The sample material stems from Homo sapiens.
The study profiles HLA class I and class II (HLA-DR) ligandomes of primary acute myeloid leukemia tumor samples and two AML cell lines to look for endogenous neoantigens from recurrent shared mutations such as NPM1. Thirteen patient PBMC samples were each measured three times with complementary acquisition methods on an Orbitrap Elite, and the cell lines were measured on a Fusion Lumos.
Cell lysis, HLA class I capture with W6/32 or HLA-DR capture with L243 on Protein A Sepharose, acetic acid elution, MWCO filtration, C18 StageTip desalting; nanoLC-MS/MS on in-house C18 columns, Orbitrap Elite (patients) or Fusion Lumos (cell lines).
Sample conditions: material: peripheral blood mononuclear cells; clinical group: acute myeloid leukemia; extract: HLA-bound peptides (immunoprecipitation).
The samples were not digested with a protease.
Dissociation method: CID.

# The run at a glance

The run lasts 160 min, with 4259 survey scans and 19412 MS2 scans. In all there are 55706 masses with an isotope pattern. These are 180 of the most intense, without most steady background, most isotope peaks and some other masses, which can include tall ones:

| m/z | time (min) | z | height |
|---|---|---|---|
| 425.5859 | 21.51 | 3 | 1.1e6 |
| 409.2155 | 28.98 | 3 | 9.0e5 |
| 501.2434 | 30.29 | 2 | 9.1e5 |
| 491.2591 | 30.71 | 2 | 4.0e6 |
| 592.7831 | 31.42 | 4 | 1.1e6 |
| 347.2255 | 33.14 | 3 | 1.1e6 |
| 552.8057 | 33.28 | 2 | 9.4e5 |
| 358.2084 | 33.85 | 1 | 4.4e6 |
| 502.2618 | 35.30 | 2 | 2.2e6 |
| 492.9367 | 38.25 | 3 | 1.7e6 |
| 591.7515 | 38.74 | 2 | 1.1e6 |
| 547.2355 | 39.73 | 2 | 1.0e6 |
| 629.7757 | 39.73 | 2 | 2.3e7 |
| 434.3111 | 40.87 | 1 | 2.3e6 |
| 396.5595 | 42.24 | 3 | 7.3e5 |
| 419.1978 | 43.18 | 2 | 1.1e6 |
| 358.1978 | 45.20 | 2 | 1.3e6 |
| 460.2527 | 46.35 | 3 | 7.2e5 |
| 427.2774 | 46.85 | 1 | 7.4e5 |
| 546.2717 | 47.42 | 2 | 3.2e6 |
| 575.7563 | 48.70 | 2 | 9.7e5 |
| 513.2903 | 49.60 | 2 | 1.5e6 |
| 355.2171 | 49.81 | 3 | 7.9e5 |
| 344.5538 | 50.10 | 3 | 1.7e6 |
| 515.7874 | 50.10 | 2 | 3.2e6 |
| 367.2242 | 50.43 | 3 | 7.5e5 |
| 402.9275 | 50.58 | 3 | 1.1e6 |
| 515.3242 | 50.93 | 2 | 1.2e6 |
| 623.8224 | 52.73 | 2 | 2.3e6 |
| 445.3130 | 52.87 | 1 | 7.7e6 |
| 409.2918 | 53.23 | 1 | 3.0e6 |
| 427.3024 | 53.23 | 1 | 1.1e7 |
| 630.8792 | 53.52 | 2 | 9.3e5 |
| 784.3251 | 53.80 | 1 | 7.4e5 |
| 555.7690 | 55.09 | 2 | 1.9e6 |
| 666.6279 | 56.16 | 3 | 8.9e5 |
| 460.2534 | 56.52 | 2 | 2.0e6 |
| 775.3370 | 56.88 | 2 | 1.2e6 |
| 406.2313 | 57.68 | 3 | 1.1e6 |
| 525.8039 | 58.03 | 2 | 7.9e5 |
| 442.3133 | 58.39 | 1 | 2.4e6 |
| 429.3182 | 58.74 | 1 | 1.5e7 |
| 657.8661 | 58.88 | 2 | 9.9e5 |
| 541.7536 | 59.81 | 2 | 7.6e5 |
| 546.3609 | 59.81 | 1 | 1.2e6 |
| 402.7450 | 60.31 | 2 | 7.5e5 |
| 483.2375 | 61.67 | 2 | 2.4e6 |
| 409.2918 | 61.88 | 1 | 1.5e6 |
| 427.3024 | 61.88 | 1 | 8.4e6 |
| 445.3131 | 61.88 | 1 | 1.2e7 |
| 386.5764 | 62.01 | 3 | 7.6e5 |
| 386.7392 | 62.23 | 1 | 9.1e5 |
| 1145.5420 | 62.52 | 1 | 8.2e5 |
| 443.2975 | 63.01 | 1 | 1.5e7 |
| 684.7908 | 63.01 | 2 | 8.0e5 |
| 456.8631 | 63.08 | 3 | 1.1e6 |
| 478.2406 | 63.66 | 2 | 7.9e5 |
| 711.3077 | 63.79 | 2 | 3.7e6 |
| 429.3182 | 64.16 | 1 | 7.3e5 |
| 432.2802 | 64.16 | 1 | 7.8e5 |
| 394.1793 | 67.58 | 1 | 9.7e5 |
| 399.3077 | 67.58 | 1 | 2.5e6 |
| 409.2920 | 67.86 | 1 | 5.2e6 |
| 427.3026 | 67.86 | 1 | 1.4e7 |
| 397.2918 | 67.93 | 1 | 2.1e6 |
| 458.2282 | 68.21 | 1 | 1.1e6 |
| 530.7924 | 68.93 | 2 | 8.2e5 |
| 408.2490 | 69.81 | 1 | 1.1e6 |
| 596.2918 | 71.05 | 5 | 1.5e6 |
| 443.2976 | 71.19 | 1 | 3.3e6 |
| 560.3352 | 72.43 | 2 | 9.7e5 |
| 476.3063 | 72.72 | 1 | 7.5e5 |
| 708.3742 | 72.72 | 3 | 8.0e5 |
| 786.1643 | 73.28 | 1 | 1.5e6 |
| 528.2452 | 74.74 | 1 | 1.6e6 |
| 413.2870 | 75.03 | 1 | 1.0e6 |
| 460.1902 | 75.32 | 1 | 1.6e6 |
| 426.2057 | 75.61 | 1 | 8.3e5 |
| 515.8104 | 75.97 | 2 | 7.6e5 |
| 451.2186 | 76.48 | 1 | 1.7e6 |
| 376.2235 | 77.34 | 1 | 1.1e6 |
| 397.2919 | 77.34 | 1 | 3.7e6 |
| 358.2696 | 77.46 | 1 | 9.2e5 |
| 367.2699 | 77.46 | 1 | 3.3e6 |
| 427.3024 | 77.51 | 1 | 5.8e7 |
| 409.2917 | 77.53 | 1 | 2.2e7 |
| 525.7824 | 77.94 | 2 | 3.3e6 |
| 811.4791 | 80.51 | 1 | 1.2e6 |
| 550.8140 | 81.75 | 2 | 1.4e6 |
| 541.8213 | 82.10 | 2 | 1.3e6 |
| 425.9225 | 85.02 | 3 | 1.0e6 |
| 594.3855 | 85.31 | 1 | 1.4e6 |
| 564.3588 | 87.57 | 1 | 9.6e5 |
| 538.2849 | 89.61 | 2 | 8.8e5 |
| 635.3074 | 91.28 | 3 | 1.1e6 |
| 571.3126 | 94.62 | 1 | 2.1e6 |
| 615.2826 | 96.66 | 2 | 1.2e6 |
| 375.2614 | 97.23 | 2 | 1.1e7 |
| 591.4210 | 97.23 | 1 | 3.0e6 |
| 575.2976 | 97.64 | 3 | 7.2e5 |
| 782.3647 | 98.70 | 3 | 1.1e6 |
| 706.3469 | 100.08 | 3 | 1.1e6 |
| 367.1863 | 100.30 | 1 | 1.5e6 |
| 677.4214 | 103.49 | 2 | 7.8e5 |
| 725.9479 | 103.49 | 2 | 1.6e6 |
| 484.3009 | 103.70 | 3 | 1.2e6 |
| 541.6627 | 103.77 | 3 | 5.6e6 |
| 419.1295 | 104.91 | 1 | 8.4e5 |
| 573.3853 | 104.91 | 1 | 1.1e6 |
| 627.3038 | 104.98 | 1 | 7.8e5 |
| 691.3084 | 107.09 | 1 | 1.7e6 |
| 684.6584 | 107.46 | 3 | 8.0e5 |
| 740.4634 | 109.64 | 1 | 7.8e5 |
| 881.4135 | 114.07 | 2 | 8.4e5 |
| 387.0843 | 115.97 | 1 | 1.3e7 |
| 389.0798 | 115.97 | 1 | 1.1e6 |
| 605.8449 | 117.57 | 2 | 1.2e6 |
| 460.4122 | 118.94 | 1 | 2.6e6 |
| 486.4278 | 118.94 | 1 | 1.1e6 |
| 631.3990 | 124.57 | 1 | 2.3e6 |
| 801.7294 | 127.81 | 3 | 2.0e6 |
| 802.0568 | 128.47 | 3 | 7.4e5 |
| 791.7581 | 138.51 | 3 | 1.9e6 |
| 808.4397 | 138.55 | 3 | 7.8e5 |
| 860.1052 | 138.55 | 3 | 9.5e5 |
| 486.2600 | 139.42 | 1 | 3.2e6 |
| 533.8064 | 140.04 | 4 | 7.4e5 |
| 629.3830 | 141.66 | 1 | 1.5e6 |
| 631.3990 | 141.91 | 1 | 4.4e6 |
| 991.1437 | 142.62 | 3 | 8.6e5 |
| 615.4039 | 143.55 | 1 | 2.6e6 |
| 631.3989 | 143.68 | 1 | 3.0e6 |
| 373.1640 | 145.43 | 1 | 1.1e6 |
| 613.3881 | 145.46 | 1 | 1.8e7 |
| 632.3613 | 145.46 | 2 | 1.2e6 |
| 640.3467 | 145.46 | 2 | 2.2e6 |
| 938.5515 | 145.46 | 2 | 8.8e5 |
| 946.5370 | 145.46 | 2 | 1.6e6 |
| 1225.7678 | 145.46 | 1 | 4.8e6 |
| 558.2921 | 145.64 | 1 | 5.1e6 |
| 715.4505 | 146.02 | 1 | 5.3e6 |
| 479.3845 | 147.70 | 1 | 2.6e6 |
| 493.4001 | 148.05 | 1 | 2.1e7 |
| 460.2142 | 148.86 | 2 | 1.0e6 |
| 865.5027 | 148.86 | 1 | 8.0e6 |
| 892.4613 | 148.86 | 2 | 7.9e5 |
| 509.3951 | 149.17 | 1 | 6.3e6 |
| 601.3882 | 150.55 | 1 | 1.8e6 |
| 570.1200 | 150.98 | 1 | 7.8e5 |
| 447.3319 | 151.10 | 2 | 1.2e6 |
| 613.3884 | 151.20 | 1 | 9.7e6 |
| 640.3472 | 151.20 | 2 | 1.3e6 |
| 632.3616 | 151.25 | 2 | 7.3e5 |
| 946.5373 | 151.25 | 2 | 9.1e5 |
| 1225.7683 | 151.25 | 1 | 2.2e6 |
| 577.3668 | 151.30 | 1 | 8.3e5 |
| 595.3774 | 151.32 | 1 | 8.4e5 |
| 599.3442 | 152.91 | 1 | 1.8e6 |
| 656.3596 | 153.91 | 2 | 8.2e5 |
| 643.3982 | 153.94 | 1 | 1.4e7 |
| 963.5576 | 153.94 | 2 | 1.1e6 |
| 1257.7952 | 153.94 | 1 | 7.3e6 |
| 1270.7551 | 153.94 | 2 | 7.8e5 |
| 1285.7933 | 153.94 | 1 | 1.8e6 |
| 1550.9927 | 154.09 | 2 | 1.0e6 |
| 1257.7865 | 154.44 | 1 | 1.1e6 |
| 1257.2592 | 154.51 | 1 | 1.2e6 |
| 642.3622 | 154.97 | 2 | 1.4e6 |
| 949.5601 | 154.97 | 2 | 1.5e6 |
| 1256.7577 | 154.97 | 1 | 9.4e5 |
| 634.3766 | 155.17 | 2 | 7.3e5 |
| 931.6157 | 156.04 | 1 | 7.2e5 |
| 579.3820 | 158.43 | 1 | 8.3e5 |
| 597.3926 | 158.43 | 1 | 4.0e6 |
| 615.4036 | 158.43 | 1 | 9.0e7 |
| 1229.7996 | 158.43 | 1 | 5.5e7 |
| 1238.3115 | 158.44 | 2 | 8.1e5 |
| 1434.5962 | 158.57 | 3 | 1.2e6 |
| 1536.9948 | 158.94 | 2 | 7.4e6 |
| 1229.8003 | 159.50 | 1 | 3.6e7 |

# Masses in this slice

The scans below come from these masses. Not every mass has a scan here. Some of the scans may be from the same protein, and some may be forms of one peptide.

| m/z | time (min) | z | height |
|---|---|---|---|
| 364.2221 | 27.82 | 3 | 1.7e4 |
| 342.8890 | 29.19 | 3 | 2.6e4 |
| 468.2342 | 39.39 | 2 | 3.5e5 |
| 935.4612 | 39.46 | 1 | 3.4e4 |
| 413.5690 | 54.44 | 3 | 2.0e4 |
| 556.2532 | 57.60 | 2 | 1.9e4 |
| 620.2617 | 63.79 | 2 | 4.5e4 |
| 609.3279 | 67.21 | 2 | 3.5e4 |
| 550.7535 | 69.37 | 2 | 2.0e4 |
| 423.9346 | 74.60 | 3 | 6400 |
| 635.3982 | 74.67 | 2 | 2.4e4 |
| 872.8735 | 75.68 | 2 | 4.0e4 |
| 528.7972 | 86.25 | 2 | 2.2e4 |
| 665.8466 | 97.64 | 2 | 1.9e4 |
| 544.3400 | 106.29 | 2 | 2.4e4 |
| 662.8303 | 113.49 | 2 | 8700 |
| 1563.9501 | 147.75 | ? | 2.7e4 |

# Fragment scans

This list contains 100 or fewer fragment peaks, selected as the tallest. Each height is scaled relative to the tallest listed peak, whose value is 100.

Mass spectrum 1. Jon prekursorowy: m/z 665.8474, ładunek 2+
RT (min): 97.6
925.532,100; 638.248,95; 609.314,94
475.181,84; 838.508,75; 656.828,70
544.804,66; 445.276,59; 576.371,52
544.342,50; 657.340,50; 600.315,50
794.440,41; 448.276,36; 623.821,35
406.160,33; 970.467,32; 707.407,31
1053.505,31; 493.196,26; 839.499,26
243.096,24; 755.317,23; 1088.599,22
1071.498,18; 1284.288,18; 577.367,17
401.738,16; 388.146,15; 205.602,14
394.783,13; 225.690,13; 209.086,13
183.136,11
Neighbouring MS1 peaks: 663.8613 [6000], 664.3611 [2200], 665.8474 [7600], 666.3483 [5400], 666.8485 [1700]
What each peak is:
- y8, 925.53
- b5-H2O, 638.25
- y10++, 609.31
- b4-H2O, 475.18
- y7, 838.51
- y9++, 544.80
- int KSTK, 445.28
- y5, 576.37
- precursor-NH3++, 657.34
- y10-H2O++, 600.32
- y4, 448.28
- b3, 406.16
- b8, 970.47
- b9-H2O, 1053.51
- b4, 493.20
- b2, 243.10
- b6, 755.32
- y9, 1088.60
- b9, 1071.50
- b3-H2O, 388.15
ID: [Acetyl]-AEYSYVKSTKL (prob. 0.99)
From: Protein FRG1 (FRG1, Q14331)

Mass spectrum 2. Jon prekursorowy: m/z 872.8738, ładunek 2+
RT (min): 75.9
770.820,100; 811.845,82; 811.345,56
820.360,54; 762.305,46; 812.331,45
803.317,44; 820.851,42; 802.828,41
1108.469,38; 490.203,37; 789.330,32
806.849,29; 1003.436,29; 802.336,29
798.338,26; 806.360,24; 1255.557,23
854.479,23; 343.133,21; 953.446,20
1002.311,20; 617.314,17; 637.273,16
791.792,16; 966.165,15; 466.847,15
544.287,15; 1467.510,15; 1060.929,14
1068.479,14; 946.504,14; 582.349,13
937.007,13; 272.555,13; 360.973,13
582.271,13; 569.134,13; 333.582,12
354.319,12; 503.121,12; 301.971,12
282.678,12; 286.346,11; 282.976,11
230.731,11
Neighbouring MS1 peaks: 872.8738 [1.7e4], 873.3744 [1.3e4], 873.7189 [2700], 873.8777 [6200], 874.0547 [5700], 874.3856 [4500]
What each peak is:
- b13++, 770.82
- b14-NH3++, 811.85
- b14-H2O++, 811.35
- b14++, 820.36
- b13-NH3++, 762.31
- y10, 1108.47
- b4, 490.20
- y14-H2O++, 806.85
- y9-H2O, 1003.44
- y11, 1255.56
- b3, 343.13
- b8, 953.45
- b5, 637.27
- b9, 1068.48
ID: NNNFFSTKDQDNDVS (prob. 0.99)
From: Ficolin-1 (FCN1, O00602)

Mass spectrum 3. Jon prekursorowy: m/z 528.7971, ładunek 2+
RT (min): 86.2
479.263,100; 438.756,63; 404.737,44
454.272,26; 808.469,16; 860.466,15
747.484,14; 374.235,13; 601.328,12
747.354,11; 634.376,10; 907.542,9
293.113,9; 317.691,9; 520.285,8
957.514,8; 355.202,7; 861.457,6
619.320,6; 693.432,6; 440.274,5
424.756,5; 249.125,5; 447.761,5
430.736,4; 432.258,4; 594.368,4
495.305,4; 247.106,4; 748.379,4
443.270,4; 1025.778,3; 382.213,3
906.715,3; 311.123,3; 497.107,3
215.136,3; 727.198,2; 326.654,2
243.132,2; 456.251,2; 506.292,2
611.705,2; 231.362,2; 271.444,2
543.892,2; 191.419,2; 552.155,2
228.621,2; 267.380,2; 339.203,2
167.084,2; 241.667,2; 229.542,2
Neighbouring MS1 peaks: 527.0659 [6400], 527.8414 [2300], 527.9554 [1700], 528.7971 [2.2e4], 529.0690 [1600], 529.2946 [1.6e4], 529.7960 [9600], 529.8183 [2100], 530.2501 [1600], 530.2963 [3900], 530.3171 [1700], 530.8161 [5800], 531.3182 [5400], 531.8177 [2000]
What each peak is:
- y8++, 479.26
- b7++, 404.74
- b8++, 454.27
- b7, 808.47
- y7, 860.47
- b8, 907.54
- precursor-NH3++, 520.29
- y8, 957.51
- y5, 619.32
- b6, 693.43
- y2, 249.13
- y7++, 430.74
- b5, 594.37
- int PLQR, 495.31
- int PLQ, 339.20
ID: VPLQRVDVM (prob. 0.99)
From: Stabilin-1 (STAB1, Q9NY15)

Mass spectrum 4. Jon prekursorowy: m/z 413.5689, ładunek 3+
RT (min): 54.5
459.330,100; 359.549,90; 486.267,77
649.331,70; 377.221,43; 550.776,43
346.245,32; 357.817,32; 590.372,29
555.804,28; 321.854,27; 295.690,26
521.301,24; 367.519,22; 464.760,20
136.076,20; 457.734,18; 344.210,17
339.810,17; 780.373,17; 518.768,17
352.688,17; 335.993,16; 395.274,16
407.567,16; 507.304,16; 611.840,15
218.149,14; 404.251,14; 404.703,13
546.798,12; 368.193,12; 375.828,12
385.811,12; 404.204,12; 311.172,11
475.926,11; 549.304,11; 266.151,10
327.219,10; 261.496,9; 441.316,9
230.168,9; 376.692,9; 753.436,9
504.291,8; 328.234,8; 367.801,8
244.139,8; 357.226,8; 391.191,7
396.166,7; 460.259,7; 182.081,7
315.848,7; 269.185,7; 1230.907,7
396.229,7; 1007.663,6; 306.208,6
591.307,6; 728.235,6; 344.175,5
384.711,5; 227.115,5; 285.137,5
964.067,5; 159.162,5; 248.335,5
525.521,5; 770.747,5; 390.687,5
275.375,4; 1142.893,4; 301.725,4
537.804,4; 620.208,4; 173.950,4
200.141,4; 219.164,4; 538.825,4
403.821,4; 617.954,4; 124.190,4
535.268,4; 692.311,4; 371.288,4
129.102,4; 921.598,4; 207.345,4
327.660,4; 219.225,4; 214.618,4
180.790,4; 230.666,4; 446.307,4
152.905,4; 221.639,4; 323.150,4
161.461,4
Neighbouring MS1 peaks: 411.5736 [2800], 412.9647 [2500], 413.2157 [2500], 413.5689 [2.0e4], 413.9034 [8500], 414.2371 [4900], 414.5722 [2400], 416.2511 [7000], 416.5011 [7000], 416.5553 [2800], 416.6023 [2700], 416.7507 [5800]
What each peak is:
- y4, 459.33
- b4, 486.27
- b5, 649.33
- y6++, 377.22
- y3, 346.25
- y5, 590.37
- y5++, 295.69
- immonium Y, 136.08
- b6, 780.37
- precursor-H2O+++, 407.57
- y2, 218.15
- b9++, 546.80
- y4-H2O, 441.32
- y4++, 230.17
- y6, 753.44
- y3-H2O, 328.23
- b2, 244.14
- b3, 357.23
- b2-NH3, 227.12
- b6++, 390.69
- y2-H2O, 200.14
- y1-H2O, 129.10
ID: SRIEYMIKAK (prob. 0.99)
From: AP-1 complex subunit mu-1 (AP1M1, Q9BXS5)

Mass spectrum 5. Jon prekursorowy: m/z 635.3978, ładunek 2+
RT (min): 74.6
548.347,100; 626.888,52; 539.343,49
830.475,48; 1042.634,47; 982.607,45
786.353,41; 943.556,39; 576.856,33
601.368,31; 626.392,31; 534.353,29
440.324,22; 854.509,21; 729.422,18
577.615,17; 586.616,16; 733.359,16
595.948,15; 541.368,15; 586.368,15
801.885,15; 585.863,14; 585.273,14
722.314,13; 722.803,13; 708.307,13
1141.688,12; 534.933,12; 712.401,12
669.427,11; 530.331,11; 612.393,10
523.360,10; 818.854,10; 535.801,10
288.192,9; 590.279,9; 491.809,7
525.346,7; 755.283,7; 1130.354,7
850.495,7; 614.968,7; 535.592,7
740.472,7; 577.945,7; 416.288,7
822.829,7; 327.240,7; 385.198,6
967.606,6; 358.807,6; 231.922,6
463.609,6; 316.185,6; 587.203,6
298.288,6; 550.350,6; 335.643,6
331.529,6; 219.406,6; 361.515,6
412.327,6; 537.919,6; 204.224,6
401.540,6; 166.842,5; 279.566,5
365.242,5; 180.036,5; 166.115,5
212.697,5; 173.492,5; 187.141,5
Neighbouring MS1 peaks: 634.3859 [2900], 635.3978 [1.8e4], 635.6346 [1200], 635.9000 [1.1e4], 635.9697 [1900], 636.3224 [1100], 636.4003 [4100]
What each peak is:
- b10++, 548.35
- precursor-NH3++, 626.89
- b10-H2O++, 539.34
- y8, 830.48
- y10, 1042.63
- b9, 982.61
- y9, 943.56
- b11++, 576.86
- y6, 601.37
- precursor-H2O++, 626.39
- b4, 440.32
- b8, 854.51
- y7, 729.42
- b5, 541.37
- y11, 1141.69
- y7-NH3, 712.40
- b6, 669.43
- y5, 530.33
- b5-H2O, 523.36
- y3, 288.19
- b9++, 491.81
- b7, 740.47
- y4, 416.29
- b3, 327.24
- a4, 412.33
ID: KVVLTQANKLGV (prob. 0.99)
From: Protein transport protein Sec31A (SEC31A, O94979)

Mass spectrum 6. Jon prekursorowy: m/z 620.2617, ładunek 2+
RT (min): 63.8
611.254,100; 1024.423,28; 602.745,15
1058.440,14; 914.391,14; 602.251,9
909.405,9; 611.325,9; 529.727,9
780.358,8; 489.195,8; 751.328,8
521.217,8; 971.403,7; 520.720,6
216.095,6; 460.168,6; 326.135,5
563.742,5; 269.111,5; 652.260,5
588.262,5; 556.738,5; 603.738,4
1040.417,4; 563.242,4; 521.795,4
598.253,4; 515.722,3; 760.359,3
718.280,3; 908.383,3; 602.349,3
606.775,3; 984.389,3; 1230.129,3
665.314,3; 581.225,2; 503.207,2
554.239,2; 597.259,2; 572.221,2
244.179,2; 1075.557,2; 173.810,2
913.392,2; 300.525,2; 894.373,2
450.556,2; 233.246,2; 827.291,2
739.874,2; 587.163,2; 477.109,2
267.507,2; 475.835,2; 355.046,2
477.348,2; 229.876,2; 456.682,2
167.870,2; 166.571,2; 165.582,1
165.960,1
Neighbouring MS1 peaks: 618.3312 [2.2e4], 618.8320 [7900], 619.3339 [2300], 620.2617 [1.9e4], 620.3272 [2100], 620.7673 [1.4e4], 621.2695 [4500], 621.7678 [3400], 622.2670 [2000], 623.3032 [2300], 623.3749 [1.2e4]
What each peak is:
- precursor-H2O++, 611.25
- y8, 1024.42
- b9, 1058.44
- b7, 914.39
- y7, 909.41
- b9++, 529.73
- y6, 780.36
- y4, 489.20
- b6, 751.33
- b9-NH3++, 521.22
- b8, 971.40
- b9-H2O++, 520.72
- b2, 216.10
- b4, 460.17
- y3, 326.14
- y9++ M+1, 563.74
- y2, 269.11
- y5, 652.26
- b5, 588.26
- b9-H2O, 1040.42
- y9++, 563.24
- y9-H2O++, 554.24
ID: NTDEKYYGSY (prob. 0.99)
From: Immunoglobulin superfamily member 2 (CD101, Q93033)

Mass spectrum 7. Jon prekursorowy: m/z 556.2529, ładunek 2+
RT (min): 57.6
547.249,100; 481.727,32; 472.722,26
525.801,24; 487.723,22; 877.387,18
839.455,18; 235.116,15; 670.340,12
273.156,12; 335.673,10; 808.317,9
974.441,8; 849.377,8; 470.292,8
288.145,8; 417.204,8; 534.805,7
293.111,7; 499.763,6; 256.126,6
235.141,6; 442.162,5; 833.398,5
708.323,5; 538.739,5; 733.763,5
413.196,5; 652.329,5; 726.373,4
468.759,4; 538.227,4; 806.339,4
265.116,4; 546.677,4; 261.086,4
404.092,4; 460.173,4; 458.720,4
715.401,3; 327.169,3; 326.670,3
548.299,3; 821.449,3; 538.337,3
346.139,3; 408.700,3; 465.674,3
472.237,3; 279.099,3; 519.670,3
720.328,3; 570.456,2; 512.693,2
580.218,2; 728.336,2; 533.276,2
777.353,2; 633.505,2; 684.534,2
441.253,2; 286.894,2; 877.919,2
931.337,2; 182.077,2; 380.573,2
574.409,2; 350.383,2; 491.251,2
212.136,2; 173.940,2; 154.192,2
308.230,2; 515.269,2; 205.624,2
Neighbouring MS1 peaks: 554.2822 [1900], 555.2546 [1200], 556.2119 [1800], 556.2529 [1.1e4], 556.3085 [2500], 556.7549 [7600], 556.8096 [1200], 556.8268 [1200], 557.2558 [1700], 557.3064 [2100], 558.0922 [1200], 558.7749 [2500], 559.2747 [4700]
What each peak is:
- precursor-H2O++, 547.25
- b9++, 481.73
- b9-H2O++, 472.72
- y9++, 487.72
- y8, 877.39
- b2, 235.12
- b7, 670.34
- b7++, 335.67
- y9, 974.44
- b3-H2O, 288.15
- b8++, 417.20
- int YE, 293.11
- y3, 442.16
- b8, 833.40
- b7-H2O, 652.33
- y7, 806.34
- int YE-CO, 265.12
- y2-H2O, 261.09
- b7-H2O++, 326.67
- y2, 279.10
- b6, 533.28
- b6-H2O, 515.27
ID: HPAGGIHYEM (prob. 0.99)
From: Tyrosine-protein phosphatase non-receptor type 12 (PTPN12, Q05209)

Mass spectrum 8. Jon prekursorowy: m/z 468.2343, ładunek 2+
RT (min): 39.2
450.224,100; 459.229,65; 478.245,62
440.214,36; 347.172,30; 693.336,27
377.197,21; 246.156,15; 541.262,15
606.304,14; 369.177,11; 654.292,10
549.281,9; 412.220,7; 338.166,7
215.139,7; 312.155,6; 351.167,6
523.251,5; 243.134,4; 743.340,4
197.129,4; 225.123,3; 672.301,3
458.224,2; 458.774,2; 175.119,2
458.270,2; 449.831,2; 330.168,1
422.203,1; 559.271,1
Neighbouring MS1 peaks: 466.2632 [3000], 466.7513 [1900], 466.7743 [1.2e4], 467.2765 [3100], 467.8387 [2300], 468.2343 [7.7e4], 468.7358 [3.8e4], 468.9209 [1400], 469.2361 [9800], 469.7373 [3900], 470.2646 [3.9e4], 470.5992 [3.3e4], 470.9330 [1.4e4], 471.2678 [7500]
What each peak is:
- precursor-H2O++, 459.23
- y4, 478.25
- b5-H2O, 440.21
- y7++, 347.17
- y7, 693.34
- y3, 377.20
- y2, 246.16
- b6-H2O, 541.26
- y6, 606.30
- b4-H2O, 369.18
- y5, 549.28
- y7-H2O++, 338.17
- a2, 215.14
- b3-H2O, 312.16
- b2, 243.13
- b8-H2O, 743.34
- b2-H2O, 225.12
- b7-H2O, 672.30
- b5, 458.22
- y1, 175.12
- b3, 330.17
- b6, 559.27
ID: ELSGATMAR (prob. 0.99)
From: Ficolin-1 (FCN1, O00602)

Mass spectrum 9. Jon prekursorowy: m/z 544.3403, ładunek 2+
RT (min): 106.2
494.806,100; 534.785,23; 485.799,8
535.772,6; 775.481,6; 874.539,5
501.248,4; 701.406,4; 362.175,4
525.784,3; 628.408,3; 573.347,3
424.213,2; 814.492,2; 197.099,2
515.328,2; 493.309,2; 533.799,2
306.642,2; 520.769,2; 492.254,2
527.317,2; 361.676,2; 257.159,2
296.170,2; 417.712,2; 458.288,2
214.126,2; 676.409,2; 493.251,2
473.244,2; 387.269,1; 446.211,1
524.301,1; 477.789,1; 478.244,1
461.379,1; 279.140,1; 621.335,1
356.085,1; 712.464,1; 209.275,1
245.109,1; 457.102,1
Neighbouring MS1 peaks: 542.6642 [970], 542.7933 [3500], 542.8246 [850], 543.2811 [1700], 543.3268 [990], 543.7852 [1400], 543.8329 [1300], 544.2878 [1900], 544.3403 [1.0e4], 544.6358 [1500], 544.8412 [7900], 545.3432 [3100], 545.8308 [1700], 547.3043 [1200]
What each peak is:
- b8++, 485.80
- y6, 775.48
- y7, 874.54
- b6, 701.41
- y5, 628.41
- b5, 573.35
- b7, 814.49
- b2-NH3, 197.10
- y4, 515.33
- y2-NH3, 257.16
- b3-NH3, 296.17
- b2, 214.13
- y3, 387.27
ID: GRVFLQLRV (prob. 0.99)
From: Stabilin-1 (STAB1, Q9NY15)

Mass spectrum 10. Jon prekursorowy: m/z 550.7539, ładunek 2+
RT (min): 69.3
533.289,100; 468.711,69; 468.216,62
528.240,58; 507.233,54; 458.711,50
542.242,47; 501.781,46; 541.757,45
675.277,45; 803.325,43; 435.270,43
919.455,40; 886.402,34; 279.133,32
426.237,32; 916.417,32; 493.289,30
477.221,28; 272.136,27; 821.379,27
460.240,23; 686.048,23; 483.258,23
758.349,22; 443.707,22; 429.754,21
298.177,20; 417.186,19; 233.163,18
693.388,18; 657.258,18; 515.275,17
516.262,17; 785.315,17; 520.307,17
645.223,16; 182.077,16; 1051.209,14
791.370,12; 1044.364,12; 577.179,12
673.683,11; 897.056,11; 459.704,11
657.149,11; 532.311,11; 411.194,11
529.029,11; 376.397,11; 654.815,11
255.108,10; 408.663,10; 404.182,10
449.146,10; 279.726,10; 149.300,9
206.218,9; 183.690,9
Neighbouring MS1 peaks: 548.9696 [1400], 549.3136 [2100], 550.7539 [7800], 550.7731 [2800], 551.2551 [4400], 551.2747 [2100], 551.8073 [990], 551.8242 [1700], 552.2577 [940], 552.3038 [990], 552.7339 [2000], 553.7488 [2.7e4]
What each peak is:
- b8++, 468.22
- y8++, 507.23
- y7++, 458.71
- precursor-NH3++, 542.24
- precursor-H2O++, 541.76
- y5, 675.28
- y6, 803.33
- b4, 426.24
- y7, 916.42
- b7, 821.38
- b3, 298.18
- y3, 417.19
- y5-H2O, 657.26
- y6-H2O, 785.32
- b8-NH3++, 459.70
- b7++, 411.19
ID: SPLQEEHNF (prob. 0.99)
From: Nuclear receptor coactivator 4 (NCOA4, Q13772)

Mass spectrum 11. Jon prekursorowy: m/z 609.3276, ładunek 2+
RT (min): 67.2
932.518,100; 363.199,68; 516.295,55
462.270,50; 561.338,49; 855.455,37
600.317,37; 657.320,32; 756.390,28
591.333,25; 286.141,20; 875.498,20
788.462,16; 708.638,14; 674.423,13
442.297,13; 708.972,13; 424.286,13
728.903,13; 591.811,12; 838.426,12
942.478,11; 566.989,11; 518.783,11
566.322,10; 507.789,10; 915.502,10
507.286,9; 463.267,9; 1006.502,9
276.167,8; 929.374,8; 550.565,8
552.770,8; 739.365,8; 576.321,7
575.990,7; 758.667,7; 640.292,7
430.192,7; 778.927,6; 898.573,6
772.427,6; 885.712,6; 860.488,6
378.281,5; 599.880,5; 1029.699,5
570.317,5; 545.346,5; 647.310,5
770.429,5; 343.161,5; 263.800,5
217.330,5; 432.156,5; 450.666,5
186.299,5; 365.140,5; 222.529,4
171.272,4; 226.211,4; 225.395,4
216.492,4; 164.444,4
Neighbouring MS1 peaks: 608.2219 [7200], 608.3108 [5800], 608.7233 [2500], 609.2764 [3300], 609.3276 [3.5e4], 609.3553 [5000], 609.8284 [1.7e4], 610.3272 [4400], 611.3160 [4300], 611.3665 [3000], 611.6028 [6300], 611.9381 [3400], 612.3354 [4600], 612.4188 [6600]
What each peak is:
- y9, 932.52
- y3, 363.20
- y10++, 516.30
- y4, 462.27
- y5, 561.34
- b9, 855.46
- precursor-H2O++, 600.32
- b7, 657.32
- b8, 756.39
- b3, 286.14
- y8, 875.50
- y7, 788.46
- y6, 674.42
- b9-NH3, 838.43
- b10, 942.48
- y10-NH3++, 507.79
- y9-NH3, 915.50
- y10-H2O++, 507.29
- y2, 276.17
- b8-NH3, 739.37
- b7-NH3, 640.29
- b5, 430.19
- b4, 343.16
ID: DAVGSNIVVSTR (prob. 0.99)
From: NADH-ubiquinone oxidoreductase 75 kDa subunit, mitochondrial (NDUFS1, P28331)

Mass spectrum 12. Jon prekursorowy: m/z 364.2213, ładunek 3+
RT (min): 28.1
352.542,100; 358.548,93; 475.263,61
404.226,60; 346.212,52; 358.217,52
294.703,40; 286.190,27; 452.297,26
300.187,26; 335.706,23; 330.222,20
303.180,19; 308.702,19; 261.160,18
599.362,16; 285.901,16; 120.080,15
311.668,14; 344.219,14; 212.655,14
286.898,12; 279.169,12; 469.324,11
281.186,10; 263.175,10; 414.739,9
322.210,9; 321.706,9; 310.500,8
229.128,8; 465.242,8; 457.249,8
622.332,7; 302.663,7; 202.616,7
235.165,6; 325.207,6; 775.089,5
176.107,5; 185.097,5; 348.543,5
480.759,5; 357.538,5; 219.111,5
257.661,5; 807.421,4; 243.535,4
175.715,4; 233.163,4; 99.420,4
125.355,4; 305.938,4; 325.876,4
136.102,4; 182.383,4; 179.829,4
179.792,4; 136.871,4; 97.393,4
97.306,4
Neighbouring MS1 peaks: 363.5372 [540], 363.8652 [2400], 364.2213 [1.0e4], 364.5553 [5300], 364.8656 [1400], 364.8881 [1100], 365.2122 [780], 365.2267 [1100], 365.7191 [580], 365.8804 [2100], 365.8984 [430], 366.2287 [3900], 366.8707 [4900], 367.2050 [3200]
What each peak is:
- precursor-NH3+++, 358.55
- y4, 475.26
- y3, 404.23
- precursor-H2O+++, 358.22
- b4-NH3, 452.30
- b5-NH3++, 300.19
- b6-NH3++, 335.71
- y2, 303.18
- b5++, 308.70
- int IF, 261.16
- b5-NH3, 599.36
- immonium F, 120.08
- y5++, 311.67
- b6++, 344.22
- b4, 469.32
- y4-H2O++, 229.13
- y4-H2O, 457.25
- y5, 622.33
- y5-H2O++, 302.66
- y3++, 202.62
- b4++, 235.17
- int FA, 219.11
- int IF-CO, 233.16
ID: KRAIFATQR (prob. 0.95)
From: Glycogen [starch] synthase, muscle (GYS1, P13807)

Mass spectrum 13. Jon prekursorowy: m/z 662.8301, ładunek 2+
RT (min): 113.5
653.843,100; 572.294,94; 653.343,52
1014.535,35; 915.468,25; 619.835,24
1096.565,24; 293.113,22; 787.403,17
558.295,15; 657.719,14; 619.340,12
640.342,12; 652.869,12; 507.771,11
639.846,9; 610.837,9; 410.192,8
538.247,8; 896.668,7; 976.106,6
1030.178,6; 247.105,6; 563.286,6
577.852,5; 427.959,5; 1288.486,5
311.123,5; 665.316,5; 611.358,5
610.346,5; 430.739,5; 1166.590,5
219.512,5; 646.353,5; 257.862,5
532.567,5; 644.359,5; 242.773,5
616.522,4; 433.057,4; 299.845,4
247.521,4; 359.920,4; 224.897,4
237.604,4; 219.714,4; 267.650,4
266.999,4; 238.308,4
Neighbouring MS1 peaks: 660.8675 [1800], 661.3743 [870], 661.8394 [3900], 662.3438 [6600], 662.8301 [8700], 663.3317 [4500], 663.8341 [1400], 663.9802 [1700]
What each peak is:
- b10++, 572.29
- b9, 1014.54
- b8, 915.47
- y2-H2O, 293.11
- b7, 787.40
- b6, 640.34
- b9++, 507.77
- y3, 410.19
- y4, 538.25
- b10-H2O++, 563.29
- y2, 311.12
ID: SPEGRLFQVEY (prob. 0.95)
From: Proteasome subunit alpha type-5 (PSMA5, P28066)

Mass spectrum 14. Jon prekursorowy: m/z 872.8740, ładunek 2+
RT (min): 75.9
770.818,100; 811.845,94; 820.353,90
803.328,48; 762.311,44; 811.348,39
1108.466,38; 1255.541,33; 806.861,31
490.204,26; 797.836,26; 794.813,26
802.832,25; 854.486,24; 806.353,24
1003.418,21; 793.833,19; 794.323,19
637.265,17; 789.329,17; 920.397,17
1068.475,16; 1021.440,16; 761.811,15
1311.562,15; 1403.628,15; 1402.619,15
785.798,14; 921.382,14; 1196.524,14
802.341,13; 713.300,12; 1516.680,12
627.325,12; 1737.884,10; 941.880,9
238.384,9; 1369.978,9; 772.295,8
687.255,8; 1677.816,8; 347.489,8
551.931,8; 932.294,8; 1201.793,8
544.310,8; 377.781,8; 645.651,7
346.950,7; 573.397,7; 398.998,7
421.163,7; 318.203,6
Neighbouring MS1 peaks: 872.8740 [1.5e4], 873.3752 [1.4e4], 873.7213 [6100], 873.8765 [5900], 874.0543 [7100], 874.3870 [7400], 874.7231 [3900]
The same precursor as scan 2 and at about the same time. The peaks in common include scan 2's b4, b5, b9, b13++, b14++, y10 and y11.
What each peak is:
- b13++, 770.82
- b14-NH3++, 811.85
- b14++, 820.35
- b13-NH3++, 762.31
- b14-H2O++, 811.35
- y10, 1108.47
- y11, 1255.54
- y14-H2O++, 806.86
- b4, 490.20
- y9-H2O, 1003.42
- b5, 637.27
- y8, 920.40
- b9, 1068.48
- y9, 1021.44
- b13-H2O++, 761.81
- b11, 1311.56
- y12 M+1, 1403.63
- y12, 1402.62
- b10, 1196.52
- b12++, 713.30
- y13, 1516.68
ID: NNNFFSTKDQDNDVS (prob. 0.99)
From: Ficolin-1 (FCN1, O00602)

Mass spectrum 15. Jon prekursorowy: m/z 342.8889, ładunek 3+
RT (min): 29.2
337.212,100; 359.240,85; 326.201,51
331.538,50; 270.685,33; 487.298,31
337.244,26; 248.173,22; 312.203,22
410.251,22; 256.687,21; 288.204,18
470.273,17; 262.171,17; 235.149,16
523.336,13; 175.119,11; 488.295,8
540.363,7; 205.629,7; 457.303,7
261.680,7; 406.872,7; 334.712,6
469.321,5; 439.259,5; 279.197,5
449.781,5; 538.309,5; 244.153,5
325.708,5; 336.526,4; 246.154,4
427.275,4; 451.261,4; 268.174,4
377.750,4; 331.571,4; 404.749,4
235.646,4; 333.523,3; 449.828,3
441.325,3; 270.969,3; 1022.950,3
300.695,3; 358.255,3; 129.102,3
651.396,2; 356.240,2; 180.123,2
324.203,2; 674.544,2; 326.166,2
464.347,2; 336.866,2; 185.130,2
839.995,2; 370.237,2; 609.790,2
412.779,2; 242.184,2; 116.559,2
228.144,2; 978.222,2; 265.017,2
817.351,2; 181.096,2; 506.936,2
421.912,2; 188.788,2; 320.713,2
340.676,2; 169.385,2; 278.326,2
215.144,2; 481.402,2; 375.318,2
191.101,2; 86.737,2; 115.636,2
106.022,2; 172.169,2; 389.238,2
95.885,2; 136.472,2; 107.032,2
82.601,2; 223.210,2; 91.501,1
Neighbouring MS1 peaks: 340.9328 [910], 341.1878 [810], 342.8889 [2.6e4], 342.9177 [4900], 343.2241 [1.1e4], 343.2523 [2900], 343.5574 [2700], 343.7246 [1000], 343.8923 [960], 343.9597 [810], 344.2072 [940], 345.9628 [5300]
What each peak is:
- precursor-NH3+++, 337.21
- y3, 359.24
- b6-NH3++, 326.20
- b5++, 270.69
- y4, 487.30
- b4-NH3, 410.25
- y2, 288.20
- y4-NH3, 470.27
- b5-NH3++, 262.17
- b5-NH3, 523.34
- y1, 175.12
- b5, 540.36
- b4-NH3++, 205.63
- b5-H2O++, 261.68
- b6++, 334.71
- y8++, 449.78
- y4++, 244.15
- b6-H2O++, 325.71
- b4, 427.28
- b2-NH3, 268.17
- y5++, 300.70
- b6-NH3, 651.40
- b3, 356.24
- y3++, 180.12
- int AL, 185.13
- b7++, 370.24
- int RA, 228.14
ID: KRAALQALR (prob. 0.99)
From: Charged multivesicular body protein 4a (CHMP4A, Q9BY43)

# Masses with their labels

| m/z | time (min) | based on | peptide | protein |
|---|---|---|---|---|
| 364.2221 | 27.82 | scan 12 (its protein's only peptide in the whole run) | KRAIFATQR | GYS1 (rests on one peptide) |
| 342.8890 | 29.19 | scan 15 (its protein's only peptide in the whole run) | KRAALQALR | CHMP4A (rests on one peptide) |
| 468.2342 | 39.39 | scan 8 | ELSGATMAR | FCN1 |
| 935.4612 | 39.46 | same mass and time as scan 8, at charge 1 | ELSGATMAR | FCN1 |
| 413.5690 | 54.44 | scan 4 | SRIEYMIKAK | AP1M1 |
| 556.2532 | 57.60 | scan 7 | HPAGGIHYEM | PTPN12 |
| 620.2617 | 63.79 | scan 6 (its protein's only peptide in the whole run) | NTDEKYYGSY | CD101 (rests on one peptide) |
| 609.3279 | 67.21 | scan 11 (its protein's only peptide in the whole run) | DAVGSNIVVSTR | NDUFS1 (rests on one peptide) |
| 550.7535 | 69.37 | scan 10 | SPLQEEHNF | NCOA4 |
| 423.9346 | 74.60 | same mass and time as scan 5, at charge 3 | KVVLTQANKLGV | SEC31A |
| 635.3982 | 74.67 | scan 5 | KVVLTQANKLGV | SEC31A |
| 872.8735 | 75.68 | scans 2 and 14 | NNNFFSTKDQDNDVS | FCN1 |
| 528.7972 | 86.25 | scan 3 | VPLQRVDVM | STAB1 |
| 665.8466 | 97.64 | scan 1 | [Acetyl]-AEYSYVKSTKL | FRG1 |
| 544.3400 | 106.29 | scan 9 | GRVFLQLRV | STAB1 |
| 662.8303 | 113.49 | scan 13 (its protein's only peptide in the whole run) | SPEGRLFQVEY | PSMA5 (rests on one peptide) |
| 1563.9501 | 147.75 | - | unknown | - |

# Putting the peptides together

- Scans 2, 8 and 14: 2 peptides of Ficolin-1 (FCN1, O00602). These scans cover residues 2-10 and 252-266 of its 326 residues.
- Scans 3 and 9: 2 peptides of Stabilin-1 (STAB1, Q9NY15). These scans cover residues 370-378 and 620-628 of its 2570 residues.